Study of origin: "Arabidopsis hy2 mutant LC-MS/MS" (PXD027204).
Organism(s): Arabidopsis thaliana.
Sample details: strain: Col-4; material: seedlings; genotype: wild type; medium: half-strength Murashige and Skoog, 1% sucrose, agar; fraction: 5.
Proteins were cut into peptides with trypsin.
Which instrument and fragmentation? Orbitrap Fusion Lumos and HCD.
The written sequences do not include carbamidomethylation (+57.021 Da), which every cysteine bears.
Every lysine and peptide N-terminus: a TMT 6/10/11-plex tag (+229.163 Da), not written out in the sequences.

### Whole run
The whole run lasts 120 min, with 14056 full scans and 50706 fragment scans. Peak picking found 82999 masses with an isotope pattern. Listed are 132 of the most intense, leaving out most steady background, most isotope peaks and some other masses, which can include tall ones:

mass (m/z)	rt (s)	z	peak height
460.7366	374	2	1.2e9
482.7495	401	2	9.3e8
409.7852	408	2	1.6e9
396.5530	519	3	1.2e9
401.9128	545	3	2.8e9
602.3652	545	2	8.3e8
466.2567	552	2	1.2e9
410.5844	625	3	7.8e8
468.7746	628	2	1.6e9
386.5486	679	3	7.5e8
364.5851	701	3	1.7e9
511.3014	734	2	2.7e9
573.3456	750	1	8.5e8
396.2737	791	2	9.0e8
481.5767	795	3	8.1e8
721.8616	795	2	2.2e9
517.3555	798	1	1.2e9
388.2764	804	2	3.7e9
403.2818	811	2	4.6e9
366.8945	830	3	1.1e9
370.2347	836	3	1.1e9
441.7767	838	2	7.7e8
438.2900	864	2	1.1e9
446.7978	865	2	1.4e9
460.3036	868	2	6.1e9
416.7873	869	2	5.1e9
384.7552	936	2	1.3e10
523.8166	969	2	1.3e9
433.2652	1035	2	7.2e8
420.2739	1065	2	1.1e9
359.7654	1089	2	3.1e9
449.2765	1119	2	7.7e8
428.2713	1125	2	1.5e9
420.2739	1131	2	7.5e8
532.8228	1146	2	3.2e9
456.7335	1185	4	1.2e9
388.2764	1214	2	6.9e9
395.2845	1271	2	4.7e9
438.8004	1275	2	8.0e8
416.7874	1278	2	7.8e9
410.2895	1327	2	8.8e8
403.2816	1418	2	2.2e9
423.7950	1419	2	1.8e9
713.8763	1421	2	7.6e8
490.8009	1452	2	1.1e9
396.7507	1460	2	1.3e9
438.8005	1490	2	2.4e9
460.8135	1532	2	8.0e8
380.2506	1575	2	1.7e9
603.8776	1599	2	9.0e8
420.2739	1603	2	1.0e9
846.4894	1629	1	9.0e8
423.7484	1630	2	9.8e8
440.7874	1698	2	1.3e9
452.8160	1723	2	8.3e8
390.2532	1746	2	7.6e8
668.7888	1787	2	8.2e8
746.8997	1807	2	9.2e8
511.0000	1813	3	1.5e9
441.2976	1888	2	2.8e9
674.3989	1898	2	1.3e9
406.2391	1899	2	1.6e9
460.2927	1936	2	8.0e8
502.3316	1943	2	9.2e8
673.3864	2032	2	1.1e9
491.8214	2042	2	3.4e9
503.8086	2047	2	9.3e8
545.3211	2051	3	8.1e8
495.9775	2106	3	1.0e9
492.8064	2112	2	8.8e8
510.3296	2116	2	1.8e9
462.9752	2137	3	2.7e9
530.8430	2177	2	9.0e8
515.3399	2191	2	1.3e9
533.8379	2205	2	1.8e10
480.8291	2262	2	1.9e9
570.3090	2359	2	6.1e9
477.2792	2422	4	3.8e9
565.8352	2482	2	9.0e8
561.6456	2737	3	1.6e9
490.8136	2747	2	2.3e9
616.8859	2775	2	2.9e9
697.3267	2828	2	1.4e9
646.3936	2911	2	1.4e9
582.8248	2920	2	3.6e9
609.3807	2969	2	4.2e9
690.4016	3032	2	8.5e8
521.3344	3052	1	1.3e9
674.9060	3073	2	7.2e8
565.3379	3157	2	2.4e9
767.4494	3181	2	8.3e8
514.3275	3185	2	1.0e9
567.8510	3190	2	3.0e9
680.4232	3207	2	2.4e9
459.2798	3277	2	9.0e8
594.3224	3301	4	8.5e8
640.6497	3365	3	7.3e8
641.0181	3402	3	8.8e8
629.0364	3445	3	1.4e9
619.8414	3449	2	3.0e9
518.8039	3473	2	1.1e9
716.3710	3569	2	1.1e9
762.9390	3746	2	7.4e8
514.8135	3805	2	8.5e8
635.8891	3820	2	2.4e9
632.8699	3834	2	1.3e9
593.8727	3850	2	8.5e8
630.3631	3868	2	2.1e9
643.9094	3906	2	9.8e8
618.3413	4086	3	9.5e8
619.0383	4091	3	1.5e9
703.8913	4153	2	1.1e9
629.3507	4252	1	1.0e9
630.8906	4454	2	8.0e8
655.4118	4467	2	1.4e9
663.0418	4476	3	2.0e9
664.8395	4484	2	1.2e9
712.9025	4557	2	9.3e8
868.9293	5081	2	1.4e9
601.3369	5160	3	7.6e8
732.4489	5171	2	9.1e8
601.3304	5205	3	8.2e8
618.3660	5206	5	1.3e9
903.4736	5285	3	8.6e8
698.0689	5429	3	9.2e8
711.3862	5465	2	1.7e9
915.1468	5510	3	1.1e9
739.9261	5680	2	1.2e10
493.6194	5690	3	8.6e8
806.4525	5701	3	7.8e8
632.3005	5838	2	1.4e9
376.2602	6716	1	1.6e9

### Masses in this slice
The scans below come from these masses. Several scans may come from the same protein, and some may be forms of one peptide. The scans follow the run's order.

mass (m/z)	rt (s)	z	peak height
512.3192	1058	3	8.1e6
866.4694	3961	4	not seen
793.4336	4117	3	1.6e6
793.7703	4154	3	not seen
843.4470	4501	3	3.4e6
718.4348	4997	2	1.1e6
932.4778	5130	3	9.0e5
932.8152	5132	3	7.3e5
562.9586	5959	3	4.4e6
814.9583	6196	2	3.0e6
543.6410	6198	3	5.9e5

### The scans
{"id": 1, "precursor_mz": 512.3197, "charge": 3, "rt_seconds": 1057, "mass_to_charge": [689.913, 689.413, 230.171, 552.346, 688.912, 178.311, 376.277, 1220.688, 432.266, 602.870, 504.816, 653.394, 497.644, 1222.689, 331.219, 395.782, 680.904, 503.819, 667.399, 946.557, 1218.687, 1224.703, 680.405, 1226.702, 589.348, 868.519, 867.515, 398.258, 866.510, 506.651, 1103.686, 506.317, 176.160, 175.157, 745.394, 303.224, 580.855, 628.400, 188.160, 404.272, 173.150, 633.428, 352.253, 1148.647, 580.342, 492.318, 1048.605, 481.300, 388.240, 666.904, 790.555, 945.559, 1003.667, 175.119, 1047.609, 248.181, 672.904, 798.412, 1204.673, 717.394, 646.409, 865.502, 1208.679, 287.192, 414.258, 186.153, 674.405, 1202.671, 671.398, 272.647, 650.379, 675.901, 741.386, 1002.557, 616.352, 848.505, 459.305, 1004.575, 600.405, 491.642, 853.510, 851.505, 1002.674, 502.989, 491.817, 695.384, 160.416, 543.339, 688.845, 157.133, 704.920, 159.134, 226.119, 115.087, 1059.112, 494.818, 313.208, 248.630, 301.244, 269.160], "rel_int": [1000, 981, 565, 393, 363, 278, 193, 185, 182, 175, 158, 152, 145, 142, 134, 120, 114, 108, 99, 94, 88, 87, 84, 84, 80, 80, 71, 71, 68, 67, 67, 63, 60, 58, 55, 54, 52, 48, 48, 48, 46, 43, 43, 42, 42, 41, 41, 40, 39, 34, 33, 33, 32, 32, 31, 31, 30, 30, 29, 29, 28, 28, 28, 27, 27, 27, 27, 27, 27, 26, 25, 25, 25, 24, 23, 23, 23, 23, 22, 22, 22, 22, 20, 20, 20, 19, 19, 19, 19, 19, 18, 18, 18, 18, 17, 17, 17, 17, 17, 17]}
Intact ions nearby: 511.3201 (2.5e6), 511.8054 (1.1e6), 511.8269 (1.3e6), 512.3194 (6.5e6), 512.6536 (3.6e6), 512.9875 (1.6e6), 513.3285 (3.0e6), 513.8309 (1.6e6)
Leading candidate: TTPSEGKK
Match probability: 0.99
Protein: hypothetical protein (At1g72230, A0A178W4J6)
Marked peaks: 230.171 is whole tag | 303.224 is a1 | 331.219 is b1 | 376.277 is y1 | 395.782 is y3++ | 404.272 is a2 | 414.258 is b2-H2O | 432.266 is b2 | 494.818 is y5-H2O++ | 503.819 is y5++ | 506.317 is p-H2O+++ | 506.651 is p-H2O+++ isotope | 543.339 is y6-H2O++ | 552.346 is y6++ | 580.342 is b7++ | 602.870 is y7++ | 616.352 is b4 | 717.394 is a5 | 745.394 is b5 | 790.555 is y3 | 1103.686 is y6

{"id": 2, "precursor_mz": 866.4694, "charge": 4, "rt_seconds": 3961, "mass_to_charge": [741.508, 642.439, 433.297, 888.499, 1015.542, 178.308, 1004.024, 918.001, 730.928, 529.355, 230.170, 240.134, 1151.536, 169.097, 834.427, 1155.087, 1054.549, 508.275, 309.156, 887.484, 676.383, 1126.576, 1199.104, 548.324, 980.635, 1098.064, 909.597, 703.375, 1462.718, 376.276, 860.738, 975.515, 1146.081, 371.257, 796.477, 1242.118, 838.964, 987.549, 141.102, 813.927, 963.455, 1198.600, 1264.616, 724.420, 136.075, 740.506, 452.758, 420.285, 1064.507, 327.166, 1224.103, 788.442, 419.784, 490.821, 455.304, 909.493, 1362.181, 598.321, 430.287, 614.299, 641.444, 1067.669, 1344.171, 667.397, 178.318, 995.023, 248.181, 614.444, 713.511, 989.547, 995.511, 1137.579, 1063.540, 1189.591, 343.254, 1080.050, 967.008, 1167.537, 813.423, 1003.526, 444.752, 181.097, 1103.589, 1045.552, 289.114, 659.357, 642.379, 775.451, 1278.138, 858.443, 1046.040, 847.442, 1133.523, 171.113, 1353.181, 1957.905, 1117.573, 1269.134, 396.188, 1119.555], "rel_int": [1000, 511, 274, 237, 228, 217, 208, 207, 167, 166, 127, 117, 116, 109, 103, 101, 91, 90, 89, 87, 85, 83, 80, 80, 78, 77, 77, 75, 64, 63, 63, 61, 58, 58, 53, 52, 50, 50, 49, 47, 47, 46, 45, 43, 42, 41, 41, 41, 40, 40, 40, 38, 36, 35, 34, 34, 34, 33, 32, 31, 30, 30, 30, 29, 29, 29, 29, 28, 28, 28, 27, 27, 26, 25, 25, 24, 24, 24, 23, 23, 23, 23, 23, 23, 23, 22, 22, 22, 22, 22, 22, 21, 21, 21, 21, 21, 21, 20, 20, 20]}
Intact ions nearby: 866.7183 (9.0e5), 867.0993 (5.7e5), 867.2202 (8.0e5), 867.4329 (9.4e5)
Leading candidate: LSVIVPAASSGGSTGDGTTDKNTP(+15.99)VQDGK
Match probability: 0.90
Protein: hypothetical protein (At1g72230, A0A178W4J6)
Marked peaks: 141.102 is internal PA-CO | 169.097 is internal PA | 230.170 is whole tag | 240.134 is internal PAA | 289.114 is internal SSGG | 327.166 is internal PAAS | 343.254 is b1 | 376.276 is y1 | 430.287 is b2 | 433.297 is y2 | 444.752 is y6++ | 529.355 is b3 | 548.324 is y3 | 614.444 is a4 | 642.439 is b4 | 659.357 is y4-NH3 | 676.383 is y4 | 703.375 is y16+++ | 713.511 is a5 | 730.928 is y9++ | 741.508 is b5 | 775.451 is y5 | 788.442 is y10++ | 838.964 is y11++ | 888.499 is y6 | 909.493 is y13-NH3++ | 909.597 is b7 | 918.001 is y13++ | 967.008 is y14-NH3++ | 975.515 is y14++ | 980.635 is b8 | 989.547 is y7 | 995.023 is y15-H2O++ | 995.511 is y15-NH3++ | 1004.024 is y15++ | 1045.552 is y16-H2O++ | 1046.040 is y16-NH3++ | 1054.549 is y16++ | 1067.669 is b9 | 1098.064 is y17++ | 1103.589 is y8 | 1117.573 is y18-H2O++ | 1126.576 is y18++ | 1146.081 is y19-H2O++ | 1155.087 is y19++ | 1189.591 is y20-H2O++ | 1198.600 is y20++ | 1199.104 is y20++ isotope | 1242.118 is y21++ | 1269.134 is y22-NH3++

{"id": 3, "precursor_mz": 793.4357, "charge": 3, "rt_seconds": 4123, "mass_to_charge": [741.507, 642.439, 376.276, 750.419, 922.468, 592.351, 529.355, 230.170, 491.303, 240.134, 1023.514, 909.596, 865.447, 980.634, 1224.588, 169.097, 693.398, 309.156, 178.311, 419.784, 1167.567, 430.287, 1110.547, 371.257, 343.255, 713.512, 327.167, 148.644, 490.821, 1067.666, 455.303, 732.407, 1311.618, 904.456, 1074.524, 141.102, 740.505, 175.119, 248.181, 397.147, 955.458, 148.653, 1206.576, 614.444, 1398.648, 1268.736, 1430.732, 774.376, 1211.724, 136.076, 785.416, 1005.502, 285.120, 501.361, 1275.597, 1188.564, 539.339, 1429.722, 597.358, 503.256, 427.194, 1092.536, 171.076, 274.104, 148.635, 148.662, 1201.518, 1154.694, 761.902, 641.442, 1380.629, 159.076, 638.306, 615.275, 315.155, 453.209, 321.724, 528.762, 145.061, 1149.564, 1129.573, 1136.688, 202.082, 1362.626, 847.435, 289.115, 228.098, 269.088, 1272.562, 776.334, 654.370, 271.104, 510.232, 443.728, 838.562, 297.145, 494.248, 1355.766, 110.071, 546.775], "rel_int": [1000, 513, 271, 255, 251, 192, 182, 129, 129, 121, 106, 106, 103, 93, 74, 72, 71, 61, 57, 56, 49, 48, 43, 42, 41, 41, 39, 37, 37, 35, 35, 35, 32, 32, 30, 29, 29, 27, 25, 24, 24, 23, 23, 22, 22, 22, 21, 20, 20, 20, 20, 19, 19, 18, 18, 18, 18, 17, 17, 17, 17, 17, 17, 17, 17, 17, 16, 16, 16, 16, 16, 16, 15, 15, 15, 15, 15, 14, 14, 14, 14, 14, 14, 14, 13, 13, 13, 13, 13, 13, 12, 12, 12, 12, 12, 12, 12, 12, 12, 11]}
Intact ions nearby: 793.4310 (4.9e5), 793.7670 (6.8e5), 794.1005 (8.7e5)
Against scan 2, this peptide measures about 1084.56 Da lighter. The peaks in common include that scan's b2, b3, b4, b5, b7, b8, b9 and y1.
Leading candidate: LSVIVPAASSGGSTGDGTTDK
Match probability: 0.99
Protein: hypothetical protein (At1g72230, A0A178W4J6)
Marked peaks: 141.102 is internal PA-CO | 145.061 is internal SG | 159.076 is internal AS | 169.097 is internal PA | 202.082 is internal SGG | 230.170 is whole tag | 240.134 is internal PAA | 274.104 is internal TGD | 289.115 is internal SSGG | 327.167 is internal PAAS | 343.255 is b1 | 376.276 is y1 | 430.287 is b2 | 491.303 is y2 | 501.361 is a3 | 503.256 is y8-H2O++ | 529.355 is b3 | 546.775 is y9-H2O++ | 592.351 is y3 | 614.444 is a4 | 642.439 is b4 | 693.398 is y4 | 713.512 is a5 | 732.407 is y5-H2O | 741.507 is b5 | 750.419 is y5 | 838.562 is b6 | 847.435 is y6-H2O | 865.447 is y6 | 904.456 is y7-H2O | 909.596 is b7 | 922.468 is y7 | 980.634 is b8 | 1005.502 is y8-H2O | 1023.514 is y8 | 1067.666 is b9 | 1092.536 is y9-H2O | 1110.547 is y9 | 1136.688 is b10-H2O | 1149.564 is y10-H2O | 1154.694 is b10 | 1167.567 is y10 | 1206.576 is y11-H2O | 1211.724 is b11 | 1224.588 is y11 | 1268.736 is b12 | 1311.618 is y12 | 1355.766 is b13 | 1398.648 is y13

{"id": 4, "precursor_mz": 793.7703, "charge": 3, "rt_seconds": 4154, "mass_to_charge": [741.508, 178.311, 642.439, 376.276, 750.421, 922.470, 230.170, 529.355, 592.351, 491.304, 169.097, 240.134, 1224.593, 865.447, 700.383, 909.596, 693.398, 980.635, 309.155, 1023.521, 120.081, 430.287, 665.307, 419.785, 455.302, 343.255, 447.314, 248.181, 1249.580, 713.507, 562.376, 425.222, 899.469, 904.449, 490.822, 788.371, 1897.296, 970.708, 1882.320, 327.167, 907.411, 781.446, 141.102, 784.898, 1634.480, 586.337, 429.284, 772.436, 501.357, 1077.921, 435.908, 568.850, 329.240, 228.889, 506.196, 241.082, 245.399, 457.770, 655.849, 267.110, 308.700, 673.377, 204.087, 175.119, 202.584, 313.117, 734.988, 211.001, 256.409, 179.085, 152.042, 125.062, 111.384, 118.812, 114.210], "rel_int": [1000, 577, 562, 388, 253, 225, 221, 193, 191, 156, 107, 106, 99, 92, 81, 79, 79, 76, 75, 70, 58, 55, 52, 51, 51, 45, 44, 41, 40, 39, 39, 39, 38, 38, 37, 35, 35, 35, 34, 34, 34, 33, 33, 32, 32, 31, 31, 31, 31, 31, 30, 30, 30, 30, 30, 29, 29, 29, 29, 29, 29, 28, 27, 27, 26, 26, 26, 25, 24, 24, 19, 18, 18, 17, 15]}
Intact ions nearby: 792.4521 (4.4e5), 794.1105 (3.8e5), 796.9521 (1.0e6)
Leading candidate: LSVIVPAASSGGSTGDGTTDK isolated at M+1
Match probability: 0.99
Protein: hypothetical protein (At1g72230, A0A178W4J6)
Marked peaks: 141.102 is internal PA-CO | 169.097 is internal PA | 230.170 is whole tag | 240.134 is internal PAA | 327.167 is internal PAAS | 343.255 is b1 | 376.276 is y1 | 430.287 is b2 | 491.304 is y2 | 501.357 is a3 | 529.355 is b3 | 592.351 is y3 | 642.439 is b4 | 693.398 is y4 | 741.508 is b5 | 750.421 is y5 | 865.447 is y6 | 909.596 is b7 | 922.470 is y7 | 980.635 is b8 | 1023.521 is y8 | 1224.593 is y11

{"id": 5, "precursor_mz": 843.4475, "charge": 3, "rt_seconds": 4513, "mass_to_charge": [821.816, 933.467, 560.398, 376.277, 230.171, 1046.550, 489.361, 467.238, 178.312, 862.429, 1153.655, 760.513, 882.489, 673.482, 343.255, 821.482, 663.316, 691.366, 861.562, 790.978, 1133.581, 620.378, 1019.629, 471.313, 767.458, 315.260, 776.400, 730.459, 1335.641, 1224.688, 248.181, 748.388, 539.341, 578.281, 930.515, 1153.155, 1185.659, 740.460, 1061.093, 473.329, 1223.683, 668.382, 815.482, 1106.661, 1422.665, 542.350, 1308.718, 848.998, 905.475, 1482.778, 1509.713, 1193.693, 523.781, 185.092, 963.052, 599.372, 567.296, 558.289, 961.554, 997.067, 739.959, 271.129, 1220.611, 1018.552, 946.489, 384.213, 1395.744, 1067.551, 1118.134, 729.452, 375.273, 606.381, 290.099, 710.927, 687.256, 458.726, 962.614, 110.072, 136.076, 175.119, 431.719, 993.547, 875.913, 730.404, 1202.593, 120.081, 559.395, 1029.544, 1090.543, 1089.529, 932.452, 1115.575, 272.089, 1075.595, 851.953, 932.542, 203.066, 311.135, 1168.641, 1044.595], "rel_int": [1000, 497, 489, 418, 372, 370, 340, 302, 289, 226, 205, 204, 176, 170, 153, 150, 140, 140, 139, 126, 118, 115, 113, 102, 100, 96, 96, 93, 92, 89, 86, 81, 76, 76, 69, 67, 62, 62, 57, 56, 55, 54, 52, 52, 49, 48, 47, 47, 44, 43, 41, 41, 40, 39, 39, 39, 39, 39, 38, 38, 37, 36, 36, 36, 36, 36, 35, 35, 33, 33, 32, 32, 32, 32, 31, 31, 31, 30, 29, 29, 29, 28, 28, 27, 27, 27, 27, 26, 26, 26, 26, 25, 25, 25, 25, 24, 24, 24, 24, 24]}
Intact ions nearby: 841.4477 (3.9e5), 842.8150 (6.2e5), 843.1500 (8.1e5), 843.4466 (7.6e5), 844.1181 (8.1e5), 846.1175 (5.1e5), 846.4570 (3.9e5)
Leading candidate: SCTLGNAISSDSSGTTSIALK
Match probability: 0.99
Protein: hypothetical protein (At1g72230, A0A178W4J6)
Marked peaks: 203.066 is internal SD | 230.171 is whole tag | 272.089 is internal SSD-H2O | 290.099 is internal SSD | 376.277 is y1 | 489.361 is y2 | 560.398 is y3 | 578.281 is b3 | 673.482 is y4 | 691.366 is b4 | 748.388 is b5 | 760.513 is y5 | 861.562 is y6 | 862.429 is b6 | 905.475 is a7 | 933.467 is b7 | 962.614 is y7 | 1018.552 is a8 | 1019.629 is y8 | 1046.550 is b8 | 1106.661 is y9 | 1115.575 is b9-H2O | 1133.581 is b9 | 1193.693 is y10 | 1202.593 is b10-H2O | 1220.611 is b10 | 1308.718 is y11 | 1335.641 is b11 | 1395.744 is y12 | 1422.665 is b12 | 1482.778 is y13 | 1509.713 is b13
Likely also present: IQAGPADKPM(+15.99)IYVEYK [z=3] - 471.313 is b2 | 539.341 is y2 | 542.350 is b3 | 599.372 is b4 | 668.382 is y3 | 767.458 is b6 | 882.489 is b7 | 930.515 is y5

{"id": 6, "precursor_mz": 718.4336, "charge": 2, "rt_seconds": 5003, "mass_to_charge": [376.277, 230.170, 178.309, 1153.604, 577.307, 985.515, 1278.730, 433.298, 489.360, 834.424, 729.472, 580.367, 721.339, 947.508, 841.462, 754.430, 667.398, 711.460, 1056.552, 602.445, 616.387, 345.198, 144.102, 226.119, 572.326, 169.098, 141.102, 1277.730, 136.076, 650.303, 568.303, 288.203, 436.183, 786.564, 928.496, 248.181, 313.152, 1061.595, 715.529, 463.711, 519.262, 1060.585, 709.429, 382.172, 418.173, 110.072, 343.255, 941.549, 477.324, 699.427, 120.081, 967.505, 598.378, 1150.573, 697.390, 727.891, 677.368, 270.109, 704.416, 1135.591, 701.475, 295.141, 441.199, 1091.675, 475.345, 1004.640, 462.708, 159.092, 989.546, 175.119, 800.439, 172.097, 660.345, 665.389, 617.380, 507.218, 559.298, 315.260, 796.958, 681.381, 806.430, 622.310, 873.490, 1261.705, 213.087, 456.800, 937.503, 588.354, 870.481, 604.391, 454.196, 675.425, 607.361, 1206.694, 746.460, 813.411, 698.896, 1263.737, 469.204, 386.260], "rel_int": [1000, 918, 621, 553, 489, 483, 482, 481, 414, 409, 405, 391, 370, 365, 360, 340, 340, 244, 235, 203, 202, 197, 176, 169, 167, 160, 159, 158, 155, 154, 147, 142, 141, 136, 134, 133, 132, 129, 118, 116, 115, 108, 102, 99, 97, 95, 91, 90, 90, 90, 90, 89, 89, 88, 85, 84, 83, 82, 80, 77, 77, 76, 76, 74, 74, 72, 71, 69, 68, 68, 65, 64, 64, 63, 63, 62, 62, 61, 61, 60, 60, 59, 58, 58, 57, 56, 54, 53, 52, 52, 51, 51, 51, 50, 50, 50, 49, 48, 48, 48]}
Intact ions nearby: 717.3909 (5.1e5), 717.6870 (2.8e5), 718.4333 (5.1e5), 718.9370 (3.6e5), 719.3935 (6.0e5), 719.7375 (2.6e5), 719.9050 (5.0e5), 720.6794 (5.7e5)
Leading candidate: DSSMALLLK
Match probability: 0.99
Protein: AT5g35440/MOK9_2 (NOT10, Q93ZI7)
Marked peaks: 230.170 is whole tag | 345.198 is b1 | 376.277 is y1 | 489.360 is y2 | 519.262 is b3 | 602.445 is y3 | 622.310 is a4 | 650.303 is b4 | 709.429 is p-H2O++ | 715.529 is y4 | 721.339 is b5 | 786.564 is y5 | 806.430 is a6 | 834.424 is b6 | 947.508 is b7 | 1004.640 is y7 | 1060.585 is b8 | 1061.595 is b8 isotope | 1091.675 is y8

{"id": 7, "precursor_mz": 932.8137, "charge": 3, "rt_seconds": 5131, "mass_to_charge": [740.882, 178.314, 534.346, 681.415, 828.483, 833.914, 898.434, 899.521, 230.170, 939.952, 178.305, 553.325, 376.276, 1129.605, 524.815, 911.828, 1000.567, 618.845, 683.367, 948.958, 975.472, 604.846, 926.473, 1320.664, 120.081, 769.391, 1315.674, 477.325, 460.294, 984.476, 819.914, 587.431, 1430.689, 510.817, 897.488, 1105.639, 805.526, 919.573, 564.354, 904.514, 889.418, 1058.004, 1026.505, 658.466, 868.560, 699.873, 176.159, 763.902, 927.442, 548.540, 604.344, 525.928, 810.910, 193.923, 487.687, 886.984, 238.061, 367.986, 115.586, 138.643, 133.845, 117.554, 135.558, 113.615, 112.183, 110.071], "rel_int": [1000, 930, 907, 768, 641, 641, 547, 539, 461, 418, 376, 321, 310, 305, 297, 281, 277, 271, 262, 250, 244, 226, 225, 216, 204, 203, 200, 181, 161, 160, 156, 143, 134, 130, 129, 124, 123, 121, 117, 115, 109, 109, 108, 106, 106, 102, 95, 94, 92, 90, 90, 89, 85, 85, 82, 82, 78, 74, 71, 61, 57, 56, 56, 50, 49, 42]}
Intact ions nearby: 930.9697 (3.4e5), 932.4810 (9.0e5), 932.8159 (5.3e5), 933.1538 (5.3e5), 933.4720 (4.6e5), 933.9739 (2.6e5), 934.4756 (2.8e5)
Leading candidate: KAFNEGMEDGEETAFFGTK isolated at M+1
Match probability: 0.99
Protein: 1-aminocyclopropane-1-carboxylate oxidase 5 (At1g77330, Q0WPW4)
Marked peaks: 120.081 is imm F | 230.170 is whole tag | 376.276 is y1 | 460.294 is b4++ | 477.325 is y2 | 524.815 is b5++ | 534.346 is y3 | 553.325 is b6++ | 587.431 is b1 | 618.845 is b7++ | 658.466 is b2 | 681.415 is y4 | 683.367 is b8++ | 740.882 is b9++ | 769.391 is b10++ | 828.483 is y5 | 833.914 is b11++ | 898.434 is b12++ | 899.521 is y6 | 919.573 is b4 | 926.473 is p-H2O+++ | 939.952 is b13-H2O++ | 948.958 is b13++ | 975.472 is b14-H2O++ | 984.476 is b14++ | 1000.567 is y7 | 1058.004 is b15++ | 1105.639 is b6 | 1129.605 is y8 | 1315.674 is y10

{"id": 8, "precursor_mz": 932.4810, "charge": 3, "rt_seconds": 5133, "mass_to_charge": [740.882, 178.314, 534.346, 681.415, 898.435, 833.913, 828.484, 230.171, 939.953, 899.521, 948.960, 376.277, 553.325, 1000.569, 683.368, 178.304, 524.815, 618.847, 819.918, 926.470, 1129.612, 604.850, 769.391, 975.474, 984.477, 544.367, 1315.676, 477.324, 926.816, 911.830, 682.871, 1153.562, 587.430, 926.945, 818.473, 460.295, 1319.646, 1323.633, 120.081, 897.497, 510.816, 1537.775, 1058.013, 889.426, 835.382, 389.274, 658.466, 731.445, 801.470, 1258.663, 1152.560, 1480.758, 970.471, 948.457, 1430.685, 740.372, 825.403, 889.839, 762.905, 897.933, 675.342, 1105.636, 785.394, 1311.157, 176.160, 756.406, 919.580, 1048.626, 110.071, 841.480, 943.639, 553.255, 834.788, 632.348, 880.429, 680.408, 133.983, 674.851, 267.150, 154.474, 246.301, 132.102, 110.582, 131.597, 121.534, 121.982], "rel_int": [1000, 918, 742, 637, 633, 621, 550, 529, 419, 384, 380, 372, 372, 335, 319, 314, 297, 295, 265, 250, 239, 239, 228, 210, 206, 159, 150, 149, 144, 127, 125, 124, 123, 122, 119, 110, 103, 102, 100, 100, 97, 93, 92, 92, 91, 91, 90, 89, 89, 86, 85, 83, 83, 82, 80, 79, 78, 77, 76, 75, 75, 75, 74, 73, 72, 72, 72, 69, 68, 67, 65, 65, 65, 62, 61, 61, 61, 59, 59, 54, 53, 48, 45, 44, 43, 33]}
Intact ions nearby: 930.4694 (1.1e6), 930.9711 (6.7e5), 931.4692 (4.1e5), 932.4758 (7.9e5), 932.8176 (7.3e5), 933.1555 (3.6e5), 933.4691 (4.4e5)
Leading candidate: KAFNEGMEDGEETAFFGTK
Match probability: 0.99
Protein: 1-aminocyclopropane-1-carboxylate oxidase 5 (At1g77330, Q0WPW4)
Marked peaks: 120.081 is imm F | 230.171 is whole tag | 376.277 is y1 | 460.295 is b4++ | 477.324 is y2 | 524.815 is b5++ | 534.346 is y3 | 553.325 is b6++ | 587.430 is b1 | 618.847 is b7++ | 658.466 is b2 | 674.851 is b8-NH3++ | 681.415 is y4 | 683.368 is b8++ | 740.882 is b9++ | 769.391 is b10++ | 825.403 is b11-NH3++ | 828.484 is y5 | 833.913 is b11++ | 889.426 is b12-H2O++ | 898.435 is b12++ | 899.521 is y6 | 919.580 is b4 | 926.470 is p-H2O+++ | 939.953 is b13-H2O++ | 948.960 is b13++ | 975.474 is b14-H2O++ | 984.477 is b14++ | 1000.569 is y7 | 1048.626 is b5 | 1058.013 is b15++ | 1105.636 is b6 | 1129.612 is y8 | 1258.663 is y9 | 1315.676 is y10 | 1480.758 is b9 | 1537.775 is b10

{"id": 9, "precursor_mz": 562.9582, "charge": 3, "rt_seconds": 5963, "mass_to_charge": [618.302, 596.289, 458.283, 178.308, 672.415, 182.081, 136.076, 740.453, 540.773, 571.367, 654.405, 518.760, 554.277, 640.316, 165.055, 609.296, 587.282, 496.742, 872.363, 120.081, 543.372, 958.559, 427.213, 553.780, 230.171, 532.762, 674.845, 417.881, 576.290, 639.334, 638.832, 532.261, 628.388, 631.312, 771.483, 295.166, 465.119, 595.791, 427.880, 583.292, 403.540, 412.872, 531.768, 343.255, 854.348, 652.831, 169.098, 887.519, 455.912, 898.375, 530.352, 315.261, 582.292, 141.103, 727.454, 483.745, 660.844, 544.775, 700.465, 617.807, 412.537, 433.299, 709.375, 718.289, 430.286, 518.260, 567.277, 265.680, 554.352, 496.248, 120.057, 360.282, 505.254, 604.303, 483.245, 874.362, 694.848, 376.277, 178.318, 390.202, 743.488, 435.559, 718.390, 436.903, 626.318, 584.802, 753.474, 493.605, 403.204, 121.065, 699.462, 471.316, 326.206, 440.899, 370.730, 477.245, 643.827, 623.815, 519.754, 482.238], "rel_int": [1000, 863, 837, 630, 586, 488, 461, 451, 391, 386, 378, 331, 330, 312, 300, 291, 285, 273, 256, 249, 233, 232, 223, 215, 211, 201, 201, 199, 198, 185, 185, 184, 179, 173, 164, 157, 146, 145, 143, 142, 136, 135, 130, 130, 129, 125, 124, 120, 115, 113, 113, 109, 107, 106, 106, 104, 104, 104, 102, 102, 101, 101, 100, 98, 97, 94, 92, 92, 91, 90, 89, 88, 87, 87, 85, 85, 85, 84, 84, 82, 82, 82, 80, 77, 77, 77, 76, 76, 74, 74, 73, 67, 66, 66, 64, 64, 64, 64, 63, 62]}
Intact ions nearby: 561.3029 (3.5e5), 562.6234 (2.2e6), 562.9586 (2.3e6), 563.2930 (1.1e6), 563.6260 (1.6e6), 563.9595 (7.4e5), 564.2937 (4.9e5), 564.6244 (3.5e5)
Leading candidate: no reliable match

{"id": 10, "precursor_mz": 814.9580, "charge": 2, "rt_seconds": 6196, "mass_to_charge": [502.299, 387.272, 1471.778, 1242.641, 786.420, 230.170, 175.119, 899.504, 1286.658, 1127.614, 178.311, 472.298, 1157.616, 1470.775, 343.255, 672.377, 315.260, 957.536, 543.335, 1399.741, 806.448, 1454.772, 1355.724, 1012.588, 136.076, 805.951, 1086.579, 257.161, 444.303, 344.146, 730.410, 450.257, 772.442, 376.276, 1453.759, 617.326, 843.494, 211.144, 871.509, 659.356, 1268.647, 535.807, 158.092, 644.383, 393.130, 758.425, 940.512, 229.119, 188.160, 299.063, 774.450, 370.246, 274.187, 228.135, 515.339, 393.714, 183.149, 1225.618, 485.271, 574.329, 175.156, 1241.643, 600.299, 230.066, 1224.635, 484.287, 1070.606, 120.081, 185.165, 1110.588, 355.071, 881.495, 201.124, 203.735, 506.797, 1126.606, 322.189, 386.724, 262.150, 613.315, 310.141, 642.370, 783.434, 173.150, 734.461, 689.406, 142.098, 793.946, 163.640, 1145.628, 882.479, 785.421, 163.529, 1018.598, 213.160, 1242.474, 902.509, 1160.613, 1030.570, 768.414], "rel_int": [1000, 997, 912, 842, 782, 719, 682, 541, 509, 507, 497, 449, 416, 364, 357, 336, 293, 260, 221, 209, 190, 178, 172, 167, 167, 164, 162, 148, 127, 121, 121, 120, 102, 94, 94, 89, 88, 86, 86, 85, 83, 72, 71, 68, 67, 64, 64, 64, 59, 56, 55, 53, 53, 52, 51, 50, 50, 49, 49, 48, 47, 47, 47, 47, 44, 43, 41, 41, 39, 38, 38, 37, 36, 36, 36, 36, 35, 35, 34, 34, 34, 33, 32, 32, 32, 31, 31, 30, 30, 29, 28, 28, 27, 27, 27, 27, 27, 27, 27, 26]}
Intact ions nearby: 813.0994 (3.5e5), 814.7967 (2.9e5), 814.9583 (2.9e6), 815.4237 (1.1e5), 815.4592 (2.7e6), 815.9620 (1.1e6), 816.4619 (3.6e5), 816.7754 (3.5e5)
Leading candidate: LEAENILDDLVR
Match probability: 0.99
Protein: Plasma membrane fusion protein (At5g42765, F4K329)
Marked peaks: 158.092 is y1-NH3 | 175.119 is y1 | 185.165 is internal LV-CO | 201.124 is internal LD-CO | 213.160 is internal LV | 228.135 is internal NI | 229.119 is internal LD | 230.170 is whole tag | 257.161 is y2-NH3 | 274.187 is y2 | 315.260 is a1 | 343.255 is b1 | 344.146 is internal LDD | 370.246 is y3-NH3 | 387.272 is y3 | 444.303 is a2 | 472.298 is b2 | 484.287 is y4-H2O | 485.271 is y4-NH3 | 502.299 is y4 | 515.339 is a3 | 543.335 is b3 | 600.299 is y5-NH3 | 617.326 is y5 | 644.383 is a4 | 672.377 is b4 | 730.410 is y6 | 758.425 is a5 | 768.414 is b5-H2O | 786.420 is b5 | 805.951 is p-H2O++ | 806.448 is p-NH3++ | 843.494 is y7 | 871.509 is a6 | 881.495 is b6-H2O | 882.479 is b6-NH3 | 899.504 is b6 | 940.512 is y8-NH3 | 957.536 is y8 | 1012.588 is b7 | 1086.579 is y9 | 1110.588 is b8-NH3 | 1127.614 is b8 | 1157.616 is y10 | 1224.635 is b9-H2O | 1225.618 is b9-NH3 | 1242.641 is b9 | 1268.647 is y11-H2O | 1286.658 is y11 | 1355.724 is b10

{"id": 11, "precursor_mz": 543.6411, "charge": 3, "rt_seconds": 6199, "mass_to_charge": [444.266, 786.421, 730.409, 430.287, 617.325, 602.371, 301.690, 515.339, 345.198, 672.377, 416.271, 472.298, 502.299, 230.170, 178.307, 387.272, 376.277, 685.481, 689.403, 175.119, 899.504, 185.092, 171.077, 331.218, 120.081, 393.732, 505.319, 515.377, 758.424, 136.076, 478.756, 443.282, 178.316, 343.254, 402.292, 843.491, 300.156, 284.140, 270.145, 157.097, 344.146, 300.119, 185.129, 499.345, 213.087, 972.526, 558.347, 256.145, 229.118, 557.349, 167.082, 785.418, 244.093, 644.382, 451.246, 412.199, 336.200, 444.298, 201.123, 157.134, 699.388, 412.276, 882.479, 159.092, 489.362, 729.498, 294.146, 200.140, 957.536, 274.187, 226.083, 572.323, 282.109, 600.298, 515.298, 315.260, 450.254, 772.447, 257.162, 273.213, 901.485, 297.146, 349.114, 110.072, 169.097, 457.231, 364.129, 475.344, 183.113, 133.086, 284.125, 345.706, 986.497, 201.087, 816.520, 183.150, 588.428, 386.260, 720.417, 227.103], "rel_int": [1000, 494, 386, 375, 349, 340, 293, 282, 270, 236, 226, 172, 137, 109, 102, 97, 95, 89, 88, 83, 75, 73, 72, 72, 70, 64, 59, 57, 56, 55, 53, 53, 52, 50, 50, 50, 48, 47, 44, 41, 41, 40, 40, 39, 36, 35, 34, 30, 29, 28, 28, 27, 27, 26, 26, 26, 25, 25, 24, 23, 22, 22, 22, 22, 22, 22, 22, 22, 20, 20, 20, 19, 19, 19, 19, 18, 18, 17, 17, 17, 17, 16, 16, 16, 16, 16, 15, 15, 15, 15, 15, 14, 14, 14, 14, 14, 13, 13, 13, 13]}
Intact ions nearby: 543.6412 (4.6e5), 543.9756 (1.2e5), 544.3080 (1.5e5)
The same neutral mass as scan 10, at another charge and at about the same time. Recurring here: that scan's y1, y2, y3, y4, y5, y6, y7 and y8.
Leading candidate: LEAENILDDLVR
Match probability: 0.99
Protein: Plasma membrane fusion protein (At5g42765, F4K329)
Marked peaks: 175.119 is y1 | 230.170 is whole tag | 257.162 is y2-NH3 | 274.187 is y2 | 315.260 is a1 | 343.254 is b1 | 344.146 is internal LDD | 387.272 is y3 | 444.298 is a2 | 457.231 is internal ILDD | 472.298 is b2 | 502.299 is y4 | 515.339 is a3 | 600.298 is y5-NH3 | 617.325 is y5 | 644.382 is a4 | 672.377 is b4 | 730.409 is y6 | 758.424 is a5 | 786.421 is b5 | 843.491 is y7 | 882.479 is b6-NH3 | 899.504 is b6 | 957.536 is y8

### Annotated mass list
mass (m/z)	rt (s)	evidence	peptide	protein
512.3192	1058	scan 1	TTPSEGKK	hypothetical protein (A0A178W4J6)
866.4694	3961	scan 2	LSVIVPAASSGGSTGDGTTDKNTP(+15.99)VQDGK	hypothetical protein (A0A178W4J6)
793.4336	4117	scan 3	LSVIVPAASSGGSTGDGTTDK	hypothetical protein (A0A178W4J6)
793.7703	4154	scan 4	LSVIVPAASSGGSTGDGTTDK isolated at M+1	hypothetical protein (A0A178W4J6)
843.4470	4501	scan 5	SCTLGNAISSDSSGTTSIALK	hypothetical protein (A0A178W4J6)
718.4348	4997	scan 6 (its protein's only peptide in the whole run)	DSSMALLLK	NOT10 (rests on one peptide)
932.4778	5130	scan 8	KAFNEGMEDGEETAFFGTK	At1g77330
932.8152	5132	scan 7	KAFNEGMEDGEETAFFGTK isolated at M+1	At1g77330
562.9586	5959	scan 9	no label	-
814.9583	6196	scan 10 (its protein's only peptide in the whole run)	LEAENILDDLVR	Plasma membrane fusion protein (F4K329) (rests on one peptide)
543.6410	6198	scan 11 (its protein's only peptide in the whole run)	LEAENILDDLVR	Plasma membrane fusion protein (F4K329) (rests on one peptide)

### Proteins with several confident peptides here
- Scans 1, 2, 3, 4 and 5: 4 peptides of hypothetical protein (At1g72230, A0A178W4J6). These scans cover residues 72-92 and 113-149 of its 181 residues.